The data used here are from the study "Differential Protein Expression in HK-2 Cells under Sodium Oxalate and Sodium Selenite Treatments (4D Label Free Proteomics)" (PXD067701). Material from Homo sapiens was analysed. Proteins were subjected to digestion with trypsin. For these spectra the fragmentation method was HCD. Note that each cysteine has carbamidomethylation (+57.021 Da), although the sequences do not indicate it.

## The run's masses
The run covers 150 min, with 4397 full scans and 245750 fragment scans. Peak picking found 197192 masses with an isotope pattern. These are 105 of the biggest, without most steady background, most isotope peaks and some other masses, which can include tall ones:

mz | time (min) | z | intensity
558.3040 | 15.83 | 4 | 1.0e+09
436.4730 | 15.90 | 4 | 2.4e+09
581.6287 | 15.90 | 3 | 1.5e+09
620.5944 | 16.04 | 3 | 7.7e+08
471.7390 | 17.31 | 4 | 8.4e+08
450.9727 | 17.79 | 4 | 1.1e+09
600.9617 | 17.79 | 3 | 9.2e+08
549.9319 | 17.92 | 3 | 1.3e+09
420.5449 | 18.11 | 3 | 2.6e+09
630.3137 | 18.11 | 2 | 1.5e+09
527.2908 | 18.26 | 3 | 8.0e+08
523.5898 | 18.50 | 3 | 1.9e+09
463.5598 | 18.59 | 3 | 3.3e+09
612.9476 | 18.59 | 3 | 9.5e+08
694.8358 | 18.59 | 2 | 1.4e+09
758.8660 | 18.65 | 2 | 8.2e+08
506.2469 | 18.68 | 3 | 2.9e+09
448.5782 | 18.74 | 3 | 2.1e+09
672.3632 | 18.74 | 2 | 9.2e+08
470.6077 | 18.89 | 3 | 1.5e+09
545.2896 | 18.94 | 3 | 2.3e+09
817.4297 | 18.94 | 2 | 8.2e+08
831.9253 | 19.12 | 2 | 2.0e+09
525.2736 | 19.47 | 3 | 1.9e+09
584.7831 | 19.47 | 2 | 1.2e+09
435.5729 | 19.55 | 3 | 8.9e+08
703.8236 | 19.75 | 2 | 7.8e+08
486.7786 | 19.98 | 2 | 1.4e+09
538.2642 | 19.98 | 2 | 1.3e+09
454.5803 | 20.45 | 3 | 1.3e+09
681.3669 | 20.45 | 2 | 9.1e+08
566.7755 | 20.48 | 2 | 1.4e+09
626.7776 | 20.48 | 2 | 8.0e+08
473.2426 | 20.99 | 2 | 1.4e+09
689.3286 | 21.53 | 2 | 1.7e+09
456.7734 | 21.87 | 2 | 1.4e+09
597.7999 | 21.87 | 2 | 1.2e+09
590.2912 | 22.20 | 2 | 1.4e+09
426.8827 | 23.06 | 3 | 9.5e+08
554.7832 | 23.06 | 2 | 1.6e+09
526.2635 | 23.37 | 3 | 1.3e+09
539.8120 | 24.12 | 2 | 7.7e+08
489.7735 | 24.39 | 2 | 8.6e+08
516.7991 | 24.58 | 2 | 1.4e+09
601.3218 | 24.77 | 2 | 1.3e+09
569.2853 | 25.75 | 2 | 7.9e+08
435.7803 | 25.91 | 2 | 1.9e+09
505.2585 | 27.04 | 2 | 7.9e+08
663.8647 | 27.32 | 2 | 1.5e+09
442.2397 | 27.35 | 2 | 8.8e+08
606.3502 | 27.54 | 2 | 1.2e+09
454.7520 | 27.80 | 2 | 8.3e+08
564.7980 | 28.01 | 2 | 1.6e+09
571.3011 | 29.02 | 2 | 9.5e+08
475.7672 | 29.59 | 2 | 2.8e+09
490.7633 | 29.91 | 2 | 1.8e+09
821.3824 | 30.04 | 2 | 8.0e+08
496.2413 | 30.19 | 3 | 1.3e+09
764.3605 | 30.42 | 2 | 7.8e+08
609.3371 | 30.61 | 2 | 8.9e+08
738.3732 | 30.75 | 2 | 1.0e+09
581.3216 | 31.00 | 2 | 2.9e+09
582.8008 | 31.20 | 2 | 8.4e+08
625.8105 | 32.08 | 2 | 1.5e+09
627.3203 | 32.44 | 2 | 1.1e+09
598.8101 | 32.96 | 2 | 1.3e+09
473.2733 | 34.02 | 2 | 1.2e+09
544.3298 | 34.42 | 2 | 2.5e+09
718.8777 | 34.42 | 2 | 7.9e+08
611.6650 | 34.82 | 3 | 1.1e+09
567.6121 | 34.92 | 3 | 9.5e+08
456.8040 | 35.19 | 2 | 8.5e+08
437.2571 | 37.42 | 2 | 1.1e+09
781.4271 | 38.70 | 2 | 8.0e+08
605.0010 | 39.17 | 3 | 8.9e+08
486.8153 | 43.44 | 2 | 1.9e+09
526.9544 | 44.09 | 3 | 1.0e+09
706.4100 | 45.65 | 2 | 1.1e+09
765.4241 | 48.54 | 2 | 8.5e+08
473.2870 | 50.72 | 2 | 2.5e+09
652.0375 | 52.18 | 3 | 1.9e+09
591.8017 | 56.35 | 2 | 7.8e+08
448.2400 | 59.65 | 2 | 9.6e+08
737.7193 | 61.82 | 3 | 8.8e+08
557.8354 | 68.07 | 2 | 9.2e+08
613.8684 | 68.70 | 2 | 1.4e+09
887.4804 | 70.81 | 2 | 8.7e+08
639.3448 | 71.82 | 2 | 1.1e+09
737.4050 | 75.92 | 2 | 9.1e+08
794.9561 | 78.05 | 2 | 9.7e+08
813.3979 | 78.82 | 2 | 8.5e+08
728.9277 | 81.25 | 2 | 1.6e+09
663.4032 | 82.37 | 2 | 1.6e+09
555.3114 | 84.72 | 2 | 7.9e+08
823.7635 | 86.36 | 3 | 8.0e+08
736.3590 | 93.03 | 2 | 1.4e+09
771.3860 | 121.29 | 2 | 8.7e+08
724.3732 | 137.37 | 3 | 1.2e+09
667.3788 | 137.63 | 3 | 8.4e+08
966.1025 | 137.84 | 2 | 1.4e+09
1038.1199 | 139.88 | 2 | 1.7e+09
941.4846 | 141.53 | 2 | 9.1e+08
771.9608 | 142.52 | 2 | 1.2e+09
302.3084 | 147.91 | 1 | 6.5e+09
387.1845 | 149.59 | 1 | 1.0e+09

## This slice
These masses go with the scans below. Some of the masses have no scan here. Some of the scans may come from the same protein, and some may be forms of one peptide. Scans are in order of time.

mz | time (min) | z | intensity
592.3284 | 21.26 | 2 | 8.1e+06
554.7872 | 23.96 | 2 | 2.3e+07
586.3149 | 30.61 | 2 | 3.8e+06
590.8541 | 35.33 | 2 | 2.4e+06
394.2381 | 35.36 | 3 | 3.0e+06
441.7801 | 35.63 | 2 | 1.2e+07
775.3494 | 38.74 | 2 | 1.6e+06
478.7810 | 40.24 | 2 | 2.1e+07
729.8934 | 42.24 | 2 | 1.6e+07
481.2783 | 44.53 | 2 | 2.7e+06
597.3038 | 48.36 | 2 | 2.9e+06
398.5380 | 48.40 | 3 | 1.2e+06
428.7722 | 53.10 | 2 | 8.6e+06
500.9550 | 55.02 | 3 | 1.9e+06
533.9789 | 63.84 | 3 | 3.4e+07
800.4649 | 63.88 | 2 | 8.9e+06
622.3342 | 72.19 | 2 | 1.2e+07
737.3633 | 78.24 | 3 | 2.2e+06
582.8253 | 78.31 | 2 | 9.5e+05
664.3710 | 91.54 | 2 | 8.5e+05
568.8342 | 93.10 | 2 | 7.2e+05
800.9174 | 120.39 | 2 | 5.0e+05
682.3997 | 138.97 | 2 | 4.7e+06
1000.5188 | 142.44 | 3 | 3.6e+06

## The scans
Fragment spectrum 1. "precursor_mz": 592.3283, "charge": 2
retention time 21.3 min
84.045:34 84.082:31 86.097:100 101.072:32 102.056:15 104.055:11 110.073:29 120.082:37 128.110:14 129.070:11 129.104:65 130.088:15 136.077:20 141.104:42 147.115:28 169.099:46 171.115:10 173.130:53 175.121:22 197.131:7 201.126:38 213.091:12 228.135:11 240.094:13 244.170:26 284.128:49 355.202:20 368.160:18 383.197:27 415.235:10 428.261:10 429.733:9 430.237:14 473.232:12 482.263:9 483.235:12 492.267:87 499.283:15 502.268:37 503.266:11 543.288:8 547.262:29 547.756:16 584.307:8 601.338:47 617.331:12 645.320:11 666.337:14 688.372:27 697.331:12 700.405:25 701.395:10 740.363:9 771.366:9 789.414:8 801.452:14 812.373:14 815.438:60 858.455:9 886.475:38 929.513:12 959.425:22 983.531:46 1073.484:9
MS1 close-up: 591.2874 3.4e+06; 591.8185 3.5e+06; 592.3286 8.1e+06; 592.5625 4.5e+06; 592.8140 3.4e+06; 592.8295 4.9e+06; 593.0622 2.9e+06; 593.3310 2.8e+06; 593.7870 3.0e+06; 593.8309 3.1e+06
Possible peptides:
  VTPADVVSGNPK | 99%
Fragment annotation: 84.082 is imm. K-NH3 | 129.104 is y1-H2O | 130.088 is y1-NH3 | 147.115 is y1 | 173.130 is a2 | 201.126 is b2 | 244.170 is y2 | 284.128 is int(PAD) | 383.197 is int(PADV) | 415.235 is y4 | 492.267 is y10^2 | 502.268 is y5 | 584.307 is y6-NH3 | 601.338 is y6 | 700.405 is y7 | 815.438 is y8 | 886.475 is y9 | 983.531 is y10

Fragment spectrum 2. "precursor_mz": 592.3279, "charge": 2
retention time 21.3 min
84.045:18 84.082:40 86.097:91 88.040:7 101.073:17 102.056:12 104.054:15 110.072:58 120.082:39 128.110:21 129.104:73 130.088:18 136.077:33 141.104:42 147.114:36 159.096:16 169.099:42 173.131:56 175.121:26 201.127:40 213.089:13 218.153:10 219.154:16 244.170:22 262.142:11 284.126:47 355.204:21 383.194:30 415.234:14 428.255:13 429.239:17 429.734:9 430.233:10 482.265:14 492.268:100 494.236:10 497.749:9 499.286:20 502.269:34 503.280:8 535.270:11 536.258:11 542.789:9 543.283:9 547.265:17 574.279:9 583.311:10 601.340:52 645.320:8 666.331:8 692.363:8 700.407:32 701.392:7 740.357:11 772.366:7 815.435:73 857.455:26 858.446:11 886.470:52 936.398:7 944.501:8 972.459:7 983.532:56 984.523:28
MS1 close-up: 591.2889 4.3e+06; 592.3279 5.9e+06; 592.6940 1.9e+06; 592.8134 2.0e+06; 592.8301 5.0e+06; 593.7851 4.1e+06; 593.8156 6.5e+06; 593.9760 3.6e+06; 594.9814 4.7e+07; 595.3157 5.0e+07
The same precursor as scan 1 and at about the same time. Shared peaks include scan 1's y4, y5, y6, y7, y8, y9, y10 and y10^2.
Possible peptides:
  VTPADVVSGNPK | 99%
Fragment annotation: 84.082 is imm. K-NH3 | 88.040 is imm. D | 129.104 is y1-H2O | 130.088 is y1-NH3 | 147.114 is y1 | 173.131 is a2 | 201.127 is b2 | 244.170 is y2 | 284.126 is int(PAD) | 383.194 is int(PADV) | 415.234 is y4 | 482.265 is int(PADVV) | 492.268 is y10^2 | 502.269 is y5 | 542.789 is y11^2 | 583.311 is b6 | 601.340 is y6 | 700.407 is y7 | 815.435 is y8 | 886.470 is y9 | 983.532 is y10

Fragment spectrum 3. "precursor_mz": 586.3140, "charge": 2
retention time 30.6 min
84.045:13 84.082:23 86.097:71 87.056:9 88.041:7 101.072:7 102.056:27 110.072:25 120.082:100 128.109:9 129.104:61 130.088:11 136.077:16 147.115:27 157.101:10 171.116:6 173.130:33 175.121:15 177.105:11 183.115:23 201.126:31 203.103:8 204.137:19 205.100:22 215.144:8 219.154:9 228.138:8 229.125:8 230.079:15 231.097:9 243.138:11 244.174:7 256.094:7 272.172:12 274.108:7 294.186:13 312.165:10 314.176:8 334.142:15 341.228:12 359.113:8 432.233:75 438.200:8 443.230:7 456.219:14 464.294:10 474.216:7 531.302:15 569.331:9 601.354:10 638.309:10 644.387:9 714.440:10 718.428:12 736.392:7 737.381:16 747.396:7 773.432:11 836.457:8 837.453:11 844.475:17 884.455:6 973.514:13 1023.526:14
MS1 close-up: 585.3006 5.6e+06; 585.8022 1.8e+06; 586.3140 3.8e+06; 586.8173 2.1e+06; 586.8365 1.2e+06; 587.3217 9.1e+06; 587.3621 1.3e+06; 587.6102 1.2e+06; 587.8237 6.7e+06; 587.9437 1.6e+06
Possible peptides:
  NDEVIHGIFK | 90%
Fragment annotation: 84.045 is imm. E-H2O | 84.082 is imm. K-NH3 | 86.097 is imm. L/I | 87.056 is a1 | 88.041 is imm. D | 102.056 is imm. E | 110.072 is imm. H | 120.082 is imm. F | 129.104 is y1-H2O | 130.088 is y1-NH3 | 147.115 is y1 | 230.079 is b2 | 294.186 is y2 | 464.294 is y4 | 601.354 is y5 | 714.440 is y6

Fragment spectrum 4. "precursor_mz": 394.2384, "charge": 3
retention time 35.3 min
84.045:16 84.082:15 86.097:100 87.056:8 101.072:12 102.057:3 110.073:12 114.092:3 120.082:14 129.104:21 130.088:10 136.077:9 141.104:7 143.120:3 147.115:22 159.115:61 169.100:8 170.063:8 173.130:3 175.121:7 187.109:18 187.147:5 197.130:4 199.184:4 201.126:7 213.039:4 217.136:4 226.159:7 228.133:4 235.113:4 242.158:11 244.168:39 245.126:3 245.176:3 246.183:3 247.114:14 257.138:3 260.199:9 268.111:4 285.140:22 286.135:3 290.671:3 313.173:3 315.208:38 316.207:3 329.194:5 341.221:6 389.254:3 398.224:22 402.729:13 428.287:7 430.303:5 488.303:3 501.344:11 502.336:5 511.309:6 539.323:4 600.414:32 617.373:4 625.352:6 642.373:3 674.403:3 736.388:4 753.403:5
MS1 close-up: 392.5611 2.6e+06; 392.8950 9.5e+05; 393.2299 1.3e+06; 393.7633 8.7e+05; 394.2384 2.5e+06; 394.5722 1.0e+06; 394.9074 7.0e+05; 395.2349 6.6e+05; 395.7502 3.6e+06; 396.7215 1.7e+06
Possible peptides:
  FHLLNQIAPK | 99%
Fragment annotation: 84.045 is imm. Q-NH3 | 84.082 is imm. K-NH3 | 86.097 is imm. L/I | 87.056 is imm. N | 101.072 is imm. Q | 110.073 is imm. H | 120.082 is imm. F | 129.104 is y1-H2O | 130.088 is y1-NH3 | 141.104 is int(AP-CO) | 147.115 is y1 | 169.100 is int(AP) | 226.159 is y2-H2O | 244.168 is y2 | 257.138 is a2 | 285.140 is b2 | 315.208 is y3 | 341.221 is int(LLN) | 398.224 is b3 | 428.287 is y4 | 511.309 is b4 | 539.323 is y5-NH3 | 625.352 is b5 | 736.388 is b6-NH3 | 753.403 is b6

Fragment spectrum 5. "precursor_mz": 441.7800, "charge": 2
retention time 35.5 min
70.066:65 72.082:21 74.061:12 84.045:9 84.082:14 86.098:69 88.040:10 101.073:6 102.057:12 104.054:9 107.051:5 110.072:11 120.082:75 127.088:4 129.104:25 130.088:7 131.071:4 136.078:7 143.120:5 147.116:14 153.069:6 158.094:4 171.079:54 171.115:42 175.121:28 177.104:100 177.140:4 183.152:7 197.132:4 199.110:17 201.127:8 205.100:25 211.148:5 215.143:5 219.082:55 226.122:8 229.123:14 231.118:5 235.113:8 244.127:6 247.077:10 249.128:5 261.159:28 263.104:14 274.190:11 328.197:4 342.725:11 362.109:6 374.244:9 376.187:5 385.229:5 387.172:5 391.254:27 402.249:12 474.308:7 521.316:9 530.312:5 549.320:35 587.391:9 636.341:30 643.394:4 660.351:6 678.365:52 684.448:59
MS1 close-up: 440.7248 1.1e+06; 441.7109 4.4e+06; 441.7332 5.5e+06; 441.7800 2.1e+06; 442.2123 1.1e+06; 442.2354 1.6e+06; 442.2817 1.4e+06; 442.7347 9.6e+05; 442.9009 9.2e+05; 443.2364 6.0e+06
Possible peptides:
  TPPLLSVR | 99%
Fragment annotation: 70.066 is imm. P | 72.082 is imm. V | 74.061 is a1 | 86.098 is imm. L/I | 158.094 is y1-NH3 | 171.115 is a2 | 175.121 is y1 | 199.110 is b2 | 274.190 is y2 | 342.725 is y6^2 | 391.254 is y7^2 | 474.308 is y4 | 587.391 is y5 | 684.448 is y6

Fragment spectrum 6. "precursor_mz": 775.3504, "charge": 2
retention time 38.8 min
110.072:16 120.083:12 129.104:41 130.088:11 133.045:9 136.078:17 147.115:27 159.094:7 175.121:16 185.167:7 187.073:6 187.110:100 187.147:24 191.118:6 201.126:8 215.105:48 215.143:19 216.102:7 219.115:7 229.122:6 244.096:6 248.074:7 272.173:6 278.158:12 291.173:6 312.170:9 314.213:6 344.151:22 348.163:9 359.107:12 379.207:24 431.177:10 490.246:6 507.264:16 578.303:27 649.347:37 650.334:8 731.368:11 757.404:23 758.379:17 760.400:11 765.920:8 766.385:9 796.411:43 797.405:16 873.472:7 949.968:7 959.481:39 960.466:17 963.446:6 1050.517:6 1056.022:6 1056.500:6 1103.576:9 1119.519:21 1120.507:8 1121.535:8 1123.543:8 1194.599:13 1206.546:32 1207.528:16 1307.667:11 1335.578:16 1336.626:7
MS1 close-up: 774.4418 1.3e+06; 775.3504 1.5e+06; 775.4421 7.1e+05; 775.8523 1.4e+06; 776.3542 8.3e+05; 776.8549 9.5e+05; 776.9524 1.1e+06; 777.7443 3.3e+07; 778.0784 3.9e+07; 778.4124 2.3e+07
Possible peptides:
  DVESCYFAAQTMK | 99%
Fragment annotation: 120.083 is imm. F | 129.104 is y1-H2O | 130.088 is y1-NH3 | 133.045 is imm. C(cam) | 136.078 is imm. Y | 147.115 is y1 | 187.110 is a2 | 191.118 is int(FA-CO) | 201.126 is int(VE-CO) | 215.105 is b2 | 219.115 is int(FA) | 229.122 is int(VE) | 248.074 is int(SC) | 278.158 is y2 | 344.151 is b3 | 379.207 is y3 | 431.177 is b4 | 490.246 is y4-NH3 | 507.264 is y4 | 578.303 is y5 | 649.347 is y6 | 796.411 is y7 | 959.481 is y8 | 1119.519 is y9 | 1206.546 is y10 | 1335.578 is y11

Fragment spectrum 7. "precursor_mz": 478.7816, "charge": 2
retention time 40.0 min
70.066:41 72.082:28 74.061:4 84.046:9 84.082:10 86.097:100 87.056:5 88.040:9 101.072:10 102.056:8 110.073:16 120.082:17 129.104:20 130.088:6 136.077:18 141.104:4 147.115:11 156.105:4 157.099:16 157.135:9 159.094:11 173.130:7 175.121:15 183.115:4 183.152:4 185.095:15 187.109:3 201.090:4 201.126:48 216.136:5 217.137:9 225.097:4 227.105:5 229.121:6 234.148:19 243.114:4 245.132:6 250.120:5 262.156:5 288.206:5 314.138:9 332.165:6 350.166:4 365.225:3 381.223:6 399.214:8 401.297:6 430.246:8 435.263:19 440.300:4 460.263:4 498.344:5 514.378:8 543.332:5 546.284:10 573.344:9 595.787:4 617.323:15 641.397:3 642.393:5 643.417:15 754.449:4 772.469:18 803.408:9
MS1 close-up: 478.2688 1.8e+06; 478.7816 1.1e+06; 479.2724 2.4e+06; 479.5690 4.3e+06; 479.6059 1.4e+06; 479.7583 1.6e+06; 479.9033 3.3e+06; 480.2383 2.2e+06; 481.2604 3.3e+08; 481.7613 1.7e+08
Possible peptides:
  SPEELLLR | 99%
Fragment annotation: 70.066 is imm. P | 84.046 is imm. E-H2O | 86.097 is imm. L/I | 102.056 is imm. E | 157.099 is a2 | 175.121 is y1 | 185.095 is b2 | 288.206 is y2 | 314.138 is b3 | 401.297 is y3 | 435.263 is y7^2 | 514.378 is y4 | 643.417 is y5 | 754.449 is y6-H2O | 772.469 is y6

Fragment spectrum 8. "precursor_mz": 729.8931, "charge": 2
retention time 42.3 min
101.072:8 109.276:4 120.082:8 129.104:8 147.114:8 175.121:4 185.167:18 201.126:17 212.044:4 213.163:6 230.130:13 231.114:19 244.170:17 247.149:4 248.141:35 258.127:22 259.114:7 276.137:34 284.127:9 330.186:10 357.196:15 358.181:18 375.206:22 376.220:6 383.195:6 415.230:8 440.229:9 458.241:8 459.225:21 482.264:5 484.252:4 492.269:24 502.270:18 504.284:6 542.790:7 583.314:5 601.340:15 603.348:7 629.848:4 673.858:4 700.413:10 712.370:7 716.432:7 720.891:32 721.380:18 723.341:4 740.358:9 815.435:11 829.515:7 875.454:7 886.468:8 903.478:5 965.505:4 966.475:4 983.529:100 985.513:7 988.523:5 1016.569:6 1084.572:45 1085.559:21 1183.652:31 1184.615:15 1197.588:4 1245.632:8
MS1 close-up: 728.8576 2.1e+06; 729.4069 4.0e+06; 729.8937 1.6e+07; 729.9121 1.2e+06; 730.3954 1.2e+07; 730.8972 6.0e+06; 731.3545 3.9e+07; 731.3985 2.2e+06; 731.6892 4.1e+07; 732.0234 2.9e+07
Against scan 1, the neutral mass is about 275.13 Da heavier. The peaks in common include scan 1's y4, y5, y6, y7, y8, y9, y10 and y10^2.
Possible peptides:
  QFVTPADVVSGNPK | 99%
Fragment annotation: 101.072 is a1 | 120.082 is imm. F | 129.104 is y1-H2O | 147.114 is y1 | 201.126 is int(VT) | 244.170 is y2 | 247.149 is int(FV) | 248.141 is a2 | 258.127 is b2-H2O | 259.114 is b2-NH3 | 276.137 is b2 | 284.127 is int(PAD) | 357.196 is b3-H2O | 358.181 is b3-NH3 | 375.206 is b3 | 383.195 is int(PADV) | 415.230 is y4 | 458.241 is b4-H2O | 459.225 is b4-NH3 | 482.264 is int(PADVV) | 484.252 is y5-H2O | 492.269 is y10^2 | 502.270 is y5 | 542.790 is y11^2 | 583.314 is y6-H2O | 601.340 is y6 | 700.413 is y7 | 720.891 is precursor-H2O^2 | 721.380 is precursor-NH3^2 | 815.435 is y8 | 886.468 is y9 | 965.505 is y10-H2O | 983.529 is y10 | 1084.572 is y11 | 1183.652 is y12 | 1197.588 is b12-H2O

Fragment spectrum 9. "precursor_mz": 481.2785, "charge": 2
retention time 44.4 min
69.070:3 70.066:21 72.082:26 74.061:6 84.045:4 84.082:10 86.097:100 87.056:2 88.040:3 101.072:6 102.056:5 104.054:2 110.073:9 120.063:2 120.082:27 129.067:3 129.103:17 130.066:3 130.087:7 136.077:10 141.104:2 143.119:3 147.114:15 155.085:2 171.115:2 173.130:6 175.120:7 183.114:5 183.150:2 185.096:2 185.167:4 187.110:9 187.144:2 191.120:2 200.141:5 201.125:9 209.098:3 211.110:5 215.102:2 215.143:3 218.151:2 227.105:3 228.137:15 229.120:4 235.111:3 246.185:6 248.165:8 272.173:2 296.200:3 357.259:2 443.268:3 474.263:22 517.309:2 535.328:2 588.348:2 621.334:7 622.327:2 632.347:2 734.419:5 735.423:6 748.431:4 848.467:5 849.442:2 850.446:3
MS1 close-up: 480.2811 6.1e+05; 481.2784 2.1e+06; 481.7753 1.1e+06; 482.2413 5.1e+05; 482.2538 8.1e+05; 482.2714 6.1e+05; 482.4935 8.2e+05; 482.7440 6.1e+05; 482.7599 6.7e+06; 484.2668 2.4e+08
Possible peptides:
  INLFPETK | 99%
Fragment annotation: 70.066 is imm. P | 74.061 is imm. T | 84.045 is imm. E-H2O | 84.082 is imm. K-NH3 | 86.097 is imm. L/I | 87.056 is imm. N | 102.056 is imm. E | 120.082 is imm. F | 129.103 is y1-H2O | 130.087 is y1-NH3 | 147.114 is y1 | 200.141 is a2 | 211.110 is b2-NH3 | 227.105 is int(PE) | 228.137 is b2 | 229.120 is y4-NH3^2 | 248.165 is y2 | 474.263 is y4 | 621.334 is y5 | 734.419 is y6 | 848.467 is y7

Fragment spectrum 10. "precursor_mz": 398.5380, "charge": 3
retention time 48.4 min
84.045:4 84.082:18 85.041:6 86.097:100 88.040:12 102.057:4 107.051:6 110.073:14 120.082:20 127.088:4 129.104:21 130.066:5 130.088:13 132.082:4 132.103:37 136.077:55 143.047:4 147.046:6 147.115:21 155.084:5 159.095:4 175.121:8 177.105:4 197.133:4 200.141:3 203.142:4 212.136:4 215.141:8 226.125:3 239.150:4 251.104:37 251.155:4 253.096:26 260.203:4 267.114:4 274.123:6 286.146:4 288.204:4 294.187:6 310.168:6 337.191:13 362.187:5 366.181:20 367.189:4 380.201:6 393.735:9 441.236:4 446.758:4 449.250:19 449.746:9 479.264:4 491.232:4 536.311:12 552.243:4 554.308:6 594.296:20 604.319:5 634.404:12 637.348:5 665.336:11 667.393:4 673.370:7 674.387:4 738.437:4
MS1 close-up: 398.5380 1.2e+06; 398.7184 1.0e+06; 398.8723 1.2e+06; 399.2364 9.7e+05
Possible peptides:
  DYELHELFK | 98%
Fragment annotation: 84.045 is imm. E-H2O | 84.082 is imm. K-NH3 | 86.097 is imm. L/I | 88.040 is a1 | 102.057 is imm. E | 110.073 is imm. H | 120.082 is imm. F | 129.104 is y1-H2O | 130.088 is y1-NH3 | 136.077 is imm. Y | 147.115 is y1 | 251.104 is a2 | 251.155 is int(LH) | 267.114 is int(HE) | 294.187 is y2 | 337.191 is y5^2 | 362.187 is int(ELH-H2O) | 380.201 is int(ELH) | 393.735 is y6^2 | 449.250 is y7-H2O^2 | 449.746 is y7-NH3^2 | 536.311 is y4 | 673.370 is y5

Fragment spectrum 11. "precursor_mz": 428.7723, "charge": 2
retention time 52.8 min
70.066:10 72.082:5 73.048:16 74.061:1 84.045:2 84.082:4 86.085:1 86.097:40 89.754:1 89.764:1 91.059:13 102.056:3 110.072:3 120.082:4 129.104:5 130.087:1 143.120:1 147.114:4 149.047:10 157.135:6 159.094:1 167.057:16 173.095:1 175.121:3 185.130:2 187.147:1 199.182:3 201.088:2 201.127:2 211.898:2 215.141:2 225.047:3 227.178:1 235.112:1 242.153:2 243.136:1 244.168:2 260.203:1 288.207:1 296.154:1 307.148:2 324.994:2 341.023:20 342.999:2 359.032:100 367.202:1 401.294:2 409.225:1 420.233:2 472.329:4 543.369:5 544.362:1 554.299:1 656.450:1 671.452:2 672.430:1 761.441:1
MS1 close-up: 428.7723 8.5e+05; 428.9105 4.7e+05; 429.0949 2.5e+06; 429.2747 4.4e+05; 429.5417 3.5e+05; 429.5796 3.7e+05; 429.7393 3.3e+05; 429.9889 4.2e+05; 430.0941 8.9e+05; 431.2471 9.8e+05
Possible peptides:
  EALAALLR | 85%
  something else | 15%
Fragment annotation: 84.045 is imm. E-H2O | 86.097 is imm. L/I | 102.056 is a1 | 173.095 is a2 | 175.121 is y1 | 201.088 is b2 | 288.207 is y2 | 367.202 is b4-H2O | 401.294 is y3 | 472.329 is y4 | 543.369 is y5 | 656.450 is y6

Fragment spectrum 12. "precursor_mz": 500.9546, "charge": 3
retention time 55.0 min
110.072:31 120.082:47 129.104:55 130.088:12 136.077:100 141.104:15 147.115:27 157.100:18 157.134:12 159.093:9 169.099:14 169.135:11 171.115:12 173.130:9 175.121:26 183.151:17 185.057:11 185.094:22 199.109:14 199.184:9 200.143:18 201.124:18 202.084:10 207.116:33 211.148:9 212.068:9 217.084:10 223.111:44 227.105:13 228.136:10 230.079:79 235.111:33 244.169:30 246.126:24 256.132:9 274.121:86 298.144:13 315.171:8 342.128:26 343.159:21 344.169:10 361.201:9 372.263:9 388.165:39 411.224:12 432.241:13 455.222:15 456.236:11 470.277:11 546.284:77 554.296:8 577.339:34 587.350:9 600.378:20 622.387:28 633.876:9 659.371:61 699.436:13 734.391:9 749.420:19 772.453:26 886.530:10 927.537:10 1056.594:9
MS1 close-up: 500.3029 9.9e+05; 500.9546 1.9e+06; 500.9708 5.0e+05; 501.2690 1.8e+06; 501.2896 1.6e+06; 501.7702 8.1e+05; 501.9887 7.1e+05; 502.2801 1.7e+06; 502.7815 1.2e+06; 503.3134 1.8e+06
Possible peptides:
  YALPEDLVEVKPK | 95%
Fragment annotation: 129.104 is y1-H2O | 130.088 is y1-NH3 | 136.077 is imm. Y | 147.115 is y1 | 207.116 is a2 | 235.111 is b2 | 244.169 is y2 | 372.263 is y3 | 455.222 is int(LPED) | 577.339 is y10^2 | 600.378 is y5 | 633.876 is y11^2 | 699.436 is y6 | 1056.594 is y9

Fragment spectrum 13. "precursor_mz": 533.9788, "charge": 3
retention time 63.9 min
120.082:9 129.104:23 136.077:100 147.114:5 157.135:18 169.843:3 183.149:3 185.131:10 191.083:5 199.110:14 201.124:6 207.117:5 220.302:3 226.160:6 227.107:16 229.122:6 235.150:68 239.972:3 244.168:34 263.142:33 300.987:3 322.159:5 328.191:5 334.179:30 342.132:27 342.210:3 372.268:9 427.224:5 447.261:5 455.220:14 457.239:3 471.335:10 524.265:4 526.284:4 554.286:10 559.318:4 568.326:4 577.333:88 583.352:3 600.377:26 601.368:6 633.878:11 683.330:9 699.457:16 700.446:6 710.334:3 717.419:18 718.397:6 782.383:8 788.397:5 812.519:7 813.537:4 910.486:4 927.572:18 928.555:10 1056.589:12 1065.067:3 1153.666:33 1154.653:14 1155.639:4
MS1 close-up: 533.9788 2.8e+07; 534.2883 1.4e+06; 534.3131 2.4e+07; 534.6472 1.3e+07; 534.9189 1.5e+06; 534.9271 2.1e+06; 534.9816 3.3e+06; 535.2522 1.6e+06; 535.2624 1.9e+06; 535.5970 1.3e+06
Relative to scan 12, the neutral mass is about 99.07 Da heavier. Recurring here: that scan's y1, y2, y3, y5, y9, y10^2 and y11^2. Moved by the same mass: that scan's b2 to 334.179 (b3 here).
Possible peptides:
  VYALPEDLVEVKPK | 99%
Fragment annotation: 129.104 is y1-H2O | 136.077 is imm. Y | 147.114 is y1 | 157.135 is int(AL-CO) | 185.131 is int(AL) | 199.110 is int(PE-CO) | 201.124 is int(DL-CO) | 227.107 is int(PE) | 229.122 is int(DL) | 235.150 is a2 | 244.168 is y2 | 263.142 is b2 | 328.191 is int(DLV) | 334.179 is b3 | 342.132 is int(PED) | 372.268 is y3 | 447.261 is b4 | 455.220 is int(LPED) | 471.335 is y4 | 554.286 is int(PEDLV) | 568.326 is y10-H2O^2 | 577.333 is y10^2 | 583.352 is y5-NH3 | 600.377 is y5 | 633.878 is y11^2 | 683.330 is int(PEDLVE) | 699.457 is y6 | 718.397 is b13-H2O^2 | 788.397 is b7 | 812.519 is y7 | 927.572 is y8 | 1056.589 is y9 | 1153.666 is y10

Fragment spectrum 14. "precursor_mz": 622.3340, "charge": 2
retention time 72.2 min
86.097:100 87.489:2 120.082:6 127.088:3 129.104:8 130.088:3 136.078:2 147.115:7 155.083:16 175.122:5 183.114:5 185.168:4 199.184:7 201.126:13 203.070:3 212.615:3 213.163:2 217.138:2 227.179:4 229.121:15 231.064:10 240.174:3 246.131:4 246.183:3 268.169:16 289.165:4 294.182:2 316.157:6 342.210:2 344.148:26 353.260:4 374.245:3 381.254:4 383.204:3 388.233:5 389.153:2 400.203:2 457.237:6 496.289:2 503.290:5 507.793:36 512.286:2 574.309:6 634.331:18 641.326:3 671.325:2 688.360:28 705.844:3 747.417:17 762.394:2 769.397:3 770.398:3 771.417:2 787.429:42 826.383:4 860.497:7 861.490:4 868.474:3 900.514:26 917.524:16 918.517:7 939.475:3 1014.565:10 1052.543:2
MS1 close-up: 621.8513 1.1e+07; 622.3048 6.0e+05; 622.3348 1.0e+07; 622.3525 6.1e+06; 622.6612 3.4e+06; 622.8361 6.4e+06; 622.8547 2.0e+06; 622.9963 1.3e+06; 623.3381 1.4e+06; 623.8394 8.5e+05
Possible peptides:
  DDIIVNWVNR | 99%
Fragment annotation: 86.097 is imm. L/I | 175.122 is y1 | 185.168 is int(IV-CO) | 199.184 is int(II-CO) | 201.126 is int(DI-CO) | 203.070 is a2 | 213.163 is int(IV) | 227.179 is int(II) | 229.121 is int(DI) | 231.064 is b2 | 289.165 is y2 | 316.157 is a3 | 344.148 is b3 | 388.233 is y3 | 400.203 is int(VNW) | 457.237 is b4 | 574.309 is y4 | 671.325 is y5-NH3 | 688.360 is y5 | 770.398 is y6-NH3 | 787.429 is y6 | 900.514 is y7

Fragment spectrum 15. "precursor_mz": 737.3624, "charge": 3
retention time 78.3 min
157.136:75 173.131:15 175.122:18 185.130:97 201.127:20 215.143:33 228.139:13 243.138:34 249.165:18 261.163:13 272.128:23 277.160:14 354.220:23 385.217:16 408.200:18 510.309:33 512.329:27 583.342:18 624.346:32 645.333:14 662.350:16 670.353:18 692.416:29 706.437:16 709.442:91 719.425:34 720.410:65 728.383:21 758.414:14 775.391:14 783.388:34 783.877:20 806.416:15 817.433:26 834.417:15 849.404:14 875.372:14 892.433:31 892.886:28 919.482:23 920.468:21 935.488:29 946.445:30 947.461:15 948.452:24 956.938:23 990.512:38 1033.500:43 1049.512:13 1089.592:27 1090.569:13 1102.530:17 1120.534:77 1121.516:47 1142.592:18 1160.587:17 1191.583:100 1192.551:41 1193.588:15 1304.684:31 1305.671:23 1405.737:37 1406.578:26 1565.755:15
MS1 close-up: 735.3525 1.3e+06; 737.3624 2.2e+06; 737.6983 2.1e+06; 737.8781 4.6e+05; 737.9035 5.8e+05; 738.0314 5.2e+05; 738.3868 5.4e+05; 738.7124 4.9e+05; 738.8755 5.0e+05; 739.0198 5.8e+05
Possible peptides:
  LALESMCTLASSEFSHEAVK | 90%
Fragment annotation: 157.136 is a2 | 185.130 is b2 | 645.333 is b6 | 670.353 is y6 | 783.388 is y14^2 | 817.433 is y7 | 946.445 is y8 | 956.938 is y17^2 | 1033.500 is y9 | 1102.530 is y10-H2O | 1120.534 is y10 | 1191.583 is y11 | 1304.684 is y12 | 1565.755 is y14

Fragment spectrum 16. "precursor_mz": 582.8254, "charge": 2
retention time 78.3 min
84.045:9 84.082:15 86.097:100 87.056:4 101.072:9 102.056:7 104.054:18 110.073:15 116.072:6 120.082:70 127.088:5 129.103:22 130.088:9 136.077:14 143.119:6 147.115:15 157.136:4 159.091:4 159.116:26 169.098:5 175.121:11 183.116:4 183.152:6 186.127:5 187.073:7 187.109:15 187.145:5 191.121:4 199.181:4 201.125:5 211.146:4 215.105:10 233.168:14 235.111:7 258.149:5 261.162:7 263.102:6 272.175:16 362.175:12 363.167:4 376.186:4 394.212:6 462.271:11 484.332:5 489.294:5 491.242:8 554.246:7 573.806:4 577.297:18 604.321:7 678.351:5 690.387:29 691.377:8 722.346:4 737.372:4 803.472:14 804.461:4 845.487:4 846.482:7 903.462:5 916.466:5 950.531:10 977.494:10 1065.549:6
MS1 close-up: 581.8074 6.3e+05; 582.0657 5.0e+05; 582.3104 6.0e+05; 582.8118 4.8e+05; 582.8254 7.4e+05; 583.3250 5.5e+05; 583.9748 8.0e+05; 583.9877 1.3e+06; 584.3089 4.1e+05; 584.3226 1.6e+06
Possible peptides:
  VDFLLDSSLR | 99%
Fragment annotation: 86.097 is imm. L/I | 120.082 is imm. F | 175.121 is y1 | 183.116 is int(SL-H2O) | 187.109 is a2 | 201.125 is int(SL) | 215.105 is b2 | 233.168 is int(FL-CO) | 261.162 is int(FL) | 362.175 is b3 | 462.271 is y4 | 573.806 is precursor-H2O^2 | 577.297 is y5 | 690.387 is y6 | 803.472 is y7 | 950.531 is y8 | 1065.549 is y9

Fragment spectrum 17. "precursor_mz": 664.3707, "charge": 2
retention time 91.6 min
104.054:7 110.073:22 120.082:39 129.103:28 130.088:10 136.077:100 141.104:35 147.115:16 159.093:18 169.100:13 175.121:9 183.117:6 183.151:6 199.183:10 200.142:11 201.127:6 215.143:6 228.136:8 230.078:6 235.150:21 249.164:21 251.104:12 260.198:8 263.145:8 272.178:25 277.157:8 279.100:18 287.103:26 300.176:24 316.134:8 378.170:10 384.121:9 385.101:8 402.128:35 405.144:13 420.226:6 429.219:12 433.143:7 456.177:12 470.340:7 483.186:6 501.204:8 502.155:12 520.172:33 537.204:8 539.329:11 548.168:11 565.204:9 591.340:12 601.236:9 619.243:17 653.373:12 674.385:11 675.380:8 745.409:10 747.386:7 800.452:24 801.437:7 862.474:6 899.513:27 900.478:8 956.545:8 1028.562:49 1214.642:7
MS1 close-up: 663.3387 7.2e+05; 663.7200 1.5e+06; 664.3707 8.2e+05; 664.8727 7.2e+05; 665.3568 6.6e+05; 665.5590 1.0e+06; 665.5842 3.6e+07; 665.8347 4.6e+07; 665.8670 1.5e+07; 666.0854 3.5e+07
Possible peptides:
  IWEVFNGPLPR | 99%
Fragment annotation: 120.082 is imm. F | 159.093 is imm. W | 175.121 is y1 | 272.178 is a2 | 300.176 is b2 | 429.219 is b3 | 539.329 is y5 | 653.373 is y6 | 800.452 is y7 | 899.513 is y8 | 1028.562 is y9 | 1214.642 is y10

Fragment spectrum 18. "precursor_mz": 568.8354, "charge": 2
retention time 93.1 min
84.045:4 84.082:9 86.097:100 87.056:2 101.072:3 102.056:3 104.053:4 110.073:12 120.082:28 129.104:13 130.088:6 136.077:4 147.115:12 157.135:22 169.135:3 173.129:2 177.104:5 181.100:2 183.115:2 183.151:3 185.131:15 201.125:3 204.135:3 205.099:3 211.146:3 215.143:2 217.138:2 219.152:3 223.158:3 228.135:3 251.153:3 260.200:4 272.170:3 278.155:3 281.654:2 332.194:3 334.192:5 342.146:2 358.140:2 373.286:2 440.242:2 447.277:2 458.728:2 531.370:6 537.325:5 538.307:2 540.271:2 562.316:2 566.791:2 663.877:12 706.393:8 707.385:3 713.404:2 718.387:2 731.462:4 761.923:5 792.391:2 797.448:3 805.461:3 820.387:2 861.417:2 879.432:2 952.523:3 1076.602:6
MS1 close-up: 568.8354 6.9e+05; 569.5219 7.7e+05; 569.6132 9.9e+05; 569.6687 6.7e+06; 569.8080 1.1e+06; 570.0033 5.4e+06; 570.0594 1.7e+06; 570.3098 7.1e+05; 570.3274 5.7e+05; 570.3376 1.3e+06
Possible peptides:
  LAFVANLFNK | 40%
  something else | 60%
Fragment annotation: 84.082 is imm. K-NH3 | 86.097 is imm. L/I | 87.056 is imm. N | 120.082 is imm. F | 129.104 is y1-H2O | 130.088 is y1-NH3 | 147.115 is y1 | 157.135 is a2 | 185.131 is b2 | 228.135 is int(NL) | 332.194 is b3 | 706.393 is y6 | 805.461 is y7 | 952.523 is y8

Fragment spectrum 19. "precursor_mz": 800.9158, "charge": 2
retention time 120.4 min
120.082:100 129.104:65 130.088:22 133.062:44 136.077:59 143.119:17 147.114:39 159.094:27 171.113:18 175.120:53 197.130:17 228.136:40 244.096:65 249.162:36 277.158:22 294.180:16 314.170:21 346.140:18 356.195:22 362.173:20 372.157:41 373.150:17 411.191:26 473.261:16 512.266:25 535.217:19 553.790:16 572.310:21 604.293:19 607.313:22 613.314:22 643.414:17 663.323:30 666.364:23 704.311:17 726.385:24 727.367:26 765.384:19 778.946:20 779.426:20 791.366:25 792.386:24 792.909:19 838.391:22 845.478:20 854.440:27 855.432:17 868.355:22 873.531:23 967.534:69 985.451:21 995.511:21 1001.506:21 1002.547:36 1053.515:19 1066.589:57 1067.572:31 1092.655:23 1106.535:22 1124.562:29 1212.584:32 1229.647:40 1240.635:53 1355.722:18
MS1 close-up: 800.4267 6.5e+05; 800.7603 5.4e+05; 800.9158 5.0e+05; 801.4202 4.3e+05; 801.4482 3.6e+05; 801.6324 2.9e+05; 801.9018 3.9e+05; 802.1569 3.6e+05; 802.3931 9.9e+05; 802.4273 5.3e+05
Possible peptides:
  DQQYVIQLTSMFK | 99%
Fragment annotation: 120.082 is imm. F | 129.104 is y1-H2O | 130.088 is y1-NH3 | 136.077 is imm. Y | 147.114 is y1 | 244.096 is b2 | 277.158 is y2-NH3 | 294.180 is y2 | 372.157 is b3 | 535.217 is b4 | 726.385 is y6 | 792.386 is precursor-NH3^2 | 854.440 is y7 | 967.534 is y8 | 1066.589 is y9 | 1229.647 is y10

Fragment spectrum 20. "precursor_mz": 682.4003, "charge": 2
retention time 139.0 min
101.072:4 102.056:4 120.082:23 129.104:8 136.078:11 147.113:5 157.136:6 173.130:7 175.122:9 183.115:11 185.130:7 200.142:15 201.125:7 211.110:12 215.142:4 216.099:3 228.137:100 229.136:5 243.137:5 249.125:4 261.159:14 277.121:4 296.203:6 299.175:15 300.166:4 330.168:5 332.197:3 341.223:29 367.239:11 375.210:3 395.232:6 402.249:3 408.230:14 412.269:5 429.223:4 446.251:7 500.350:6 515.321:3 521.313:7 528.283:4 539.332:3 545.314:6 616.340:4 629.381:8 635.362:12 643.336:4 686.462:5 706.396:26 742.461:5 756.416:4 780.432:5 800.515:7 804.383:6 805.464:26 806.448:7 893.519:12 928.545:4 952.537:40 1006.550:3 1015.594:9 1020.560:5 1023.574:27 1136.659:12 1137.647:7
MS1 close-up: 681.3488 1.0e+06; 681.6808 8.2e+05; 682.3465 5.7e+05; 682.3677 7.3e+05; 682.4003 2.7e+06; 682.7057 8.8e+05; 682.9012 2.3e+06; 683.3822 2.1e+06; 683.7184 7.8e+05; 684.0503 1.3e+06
Possible peptides:
  LNLAFVANLFNK | 99%
Fragment annotation: 120.082 is imm. F | 129.104 is y1-H2O | 147.113 is y1 | 157.136 is int(LA-CO) | 185.130 is int(LA) | 200.142 is a2 | 211.110 is b2-NH3 | 228.137 is b2 | 261.159 is y2 | 299.175 is int(NLA) | 341.223 is b3 | 375.210 is int(NLF) | 395.232 is b4-NH3 | 408.230 is y3 | 521.313 is y4 | 635.362 is y5 | 706.396 is y6 | 805.464 is y7 | 952.537 is y8 | 1006.550 is y9-NH3 | 1023.574 is y9 | 1136.659 is y10

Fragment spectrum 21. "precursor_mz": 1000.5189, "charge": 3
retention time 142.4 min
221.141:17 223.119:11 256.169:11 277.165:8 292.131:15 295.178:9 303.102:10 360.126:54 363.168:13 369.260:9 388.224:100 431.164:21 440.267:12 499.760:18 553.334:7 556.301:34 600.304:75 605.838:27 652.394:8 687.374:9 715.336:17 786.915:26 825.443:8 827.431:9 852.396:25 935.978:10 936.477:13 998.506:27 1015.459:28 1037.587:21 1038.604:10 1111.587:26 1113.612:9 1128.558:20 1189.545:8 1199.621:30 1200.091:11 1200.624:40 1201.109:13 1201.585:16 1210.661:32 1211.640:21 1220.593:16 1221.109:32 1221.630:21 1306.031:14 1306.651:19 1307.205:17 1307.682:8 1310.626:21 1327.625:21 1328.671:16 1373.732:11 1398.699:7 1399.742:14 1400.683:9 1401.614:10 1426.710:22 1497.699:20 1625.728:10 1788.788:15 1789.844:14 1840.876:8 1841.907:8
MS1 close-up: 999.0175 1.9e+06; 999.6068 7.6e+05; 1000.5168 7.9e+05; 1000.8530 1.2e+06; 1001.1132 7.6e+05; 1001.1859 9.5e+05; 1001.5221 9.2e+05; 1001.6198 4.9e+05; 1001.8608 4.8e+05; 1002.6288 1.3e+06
Possible peptides:
  MEGAK(+43.01)PTLQLVYQAVQALYHDPDPSGK | 20%
  (+43.01)-MEGAKPTLQLVYQAVQALYHDPDPSGK | 10%
  something else | 70%
Positional isomers that this scan does not fully resolve.
Fragment annotation for the leading candidate: 363.168 is int(YQA) | 388.224 is y4 | 600.304 is y6 | 715.336 is y7 | 852.396 is y8 | 935.978 is y17-NH3^2 | 936.477 is b17^2 | 1015.459 is y9 | 1128.558 is y10 | 1200.624 is b21^2 | 1211.640 is b11 | 1306.651 is b23^2 | 1310.626 is y12-NH3 | 1327.625 is y12 | 1398.699 is b25^2 | 1426.710 is y13

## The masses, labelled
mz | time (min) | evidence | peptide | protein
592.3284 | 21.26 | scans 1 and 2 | VTPADVVSGNPK | PLS3 (or a close relative)
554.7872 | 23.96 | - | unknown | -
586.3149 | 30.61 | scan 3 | NDEVIHGIFK | TNPO3
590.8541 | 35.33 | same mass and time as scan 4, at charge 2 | FHLLNQIAPK | PLS3 (or a close relative)
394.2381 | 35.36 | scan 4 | FHLLNQIAPK | PLS3 (or a close relative)
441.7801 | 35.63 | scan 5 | TPPLLSVR | AP2A1
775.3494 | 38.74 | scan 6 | DVESCYFAAQTMK | TNPO3
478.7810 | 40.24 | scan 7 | SPEELLLR | PLS3 (or a close relative)
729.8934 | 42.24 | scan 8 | QFVTPADVVSGNPK | PLS3 (or a close relative)
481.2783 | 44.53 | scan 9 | INLFPETK | AP2A1
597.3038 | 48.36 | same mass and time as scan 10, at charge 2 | DYELHELFK | PLS3
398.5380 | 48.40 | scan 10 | DYELHELFK | PLS3
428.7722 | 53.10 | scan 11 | EALAALLR | PLS3
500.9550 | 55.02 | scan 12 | YALPEDLVEVKPK | PLS3
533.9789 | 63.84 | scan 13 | VYALPEDLVEVKPK | PLS3
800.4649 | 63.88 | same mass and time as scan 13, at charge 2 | VYALPEDLVEVKPK | PLS3
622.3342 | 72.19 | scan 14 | DDIIVNWVNR | PLS3
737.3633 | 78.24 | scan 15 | LALESMCTLASSEFSHEAVK | AP2A1 (or a close relative)
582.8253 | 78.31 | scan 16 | VDFLLDSSLR | MTFP1
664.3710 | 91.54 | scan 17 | IWEVFNGPLPR | SCYL1
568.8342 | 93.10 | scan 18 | LAFVANLFNK (only a guess) | PLS3, if the peptide is right
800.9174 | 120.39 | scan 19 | DQQYVIQLTSMFK | FANCI
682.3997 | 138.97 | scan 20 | LNLAFVANLFNK | PLS3
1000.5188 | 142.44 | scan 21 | MEGAK(+43.01)PTLQLVYQAVQALYHDPDPSGK (only a guess) | TNPO3, if the peptide is right

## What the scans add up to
- Scans 1, 2, 4, 7, 8, 10, 11, 12, 13, 14 and 20: 10 peptides of Plastin-3 (PLS3, P13797). These scans cover residues 34-42, 249-256, 268-275, 303-312, 351-376, 521-530 and 600-613 of its 630 residues. 4 of the peptides could also come from a close relative. Scan 18 may belong here too.
- Scans 3 and 6: 2 peptides of Transportin-3 (TNPO3, Q9Y5L0). These scans cover residues 56-68 and 357-366 of its 923 residues. Scan 21 may belong here too.
- Scans 5, 9 and 15: 3 peptides of AP-2 complex subunit alpha-1 (AP2A1, O95782). These scans cover residues 348-367, 549-556 and 836-843 of its 977 residues. 1 of the peptides could also come from a close relative.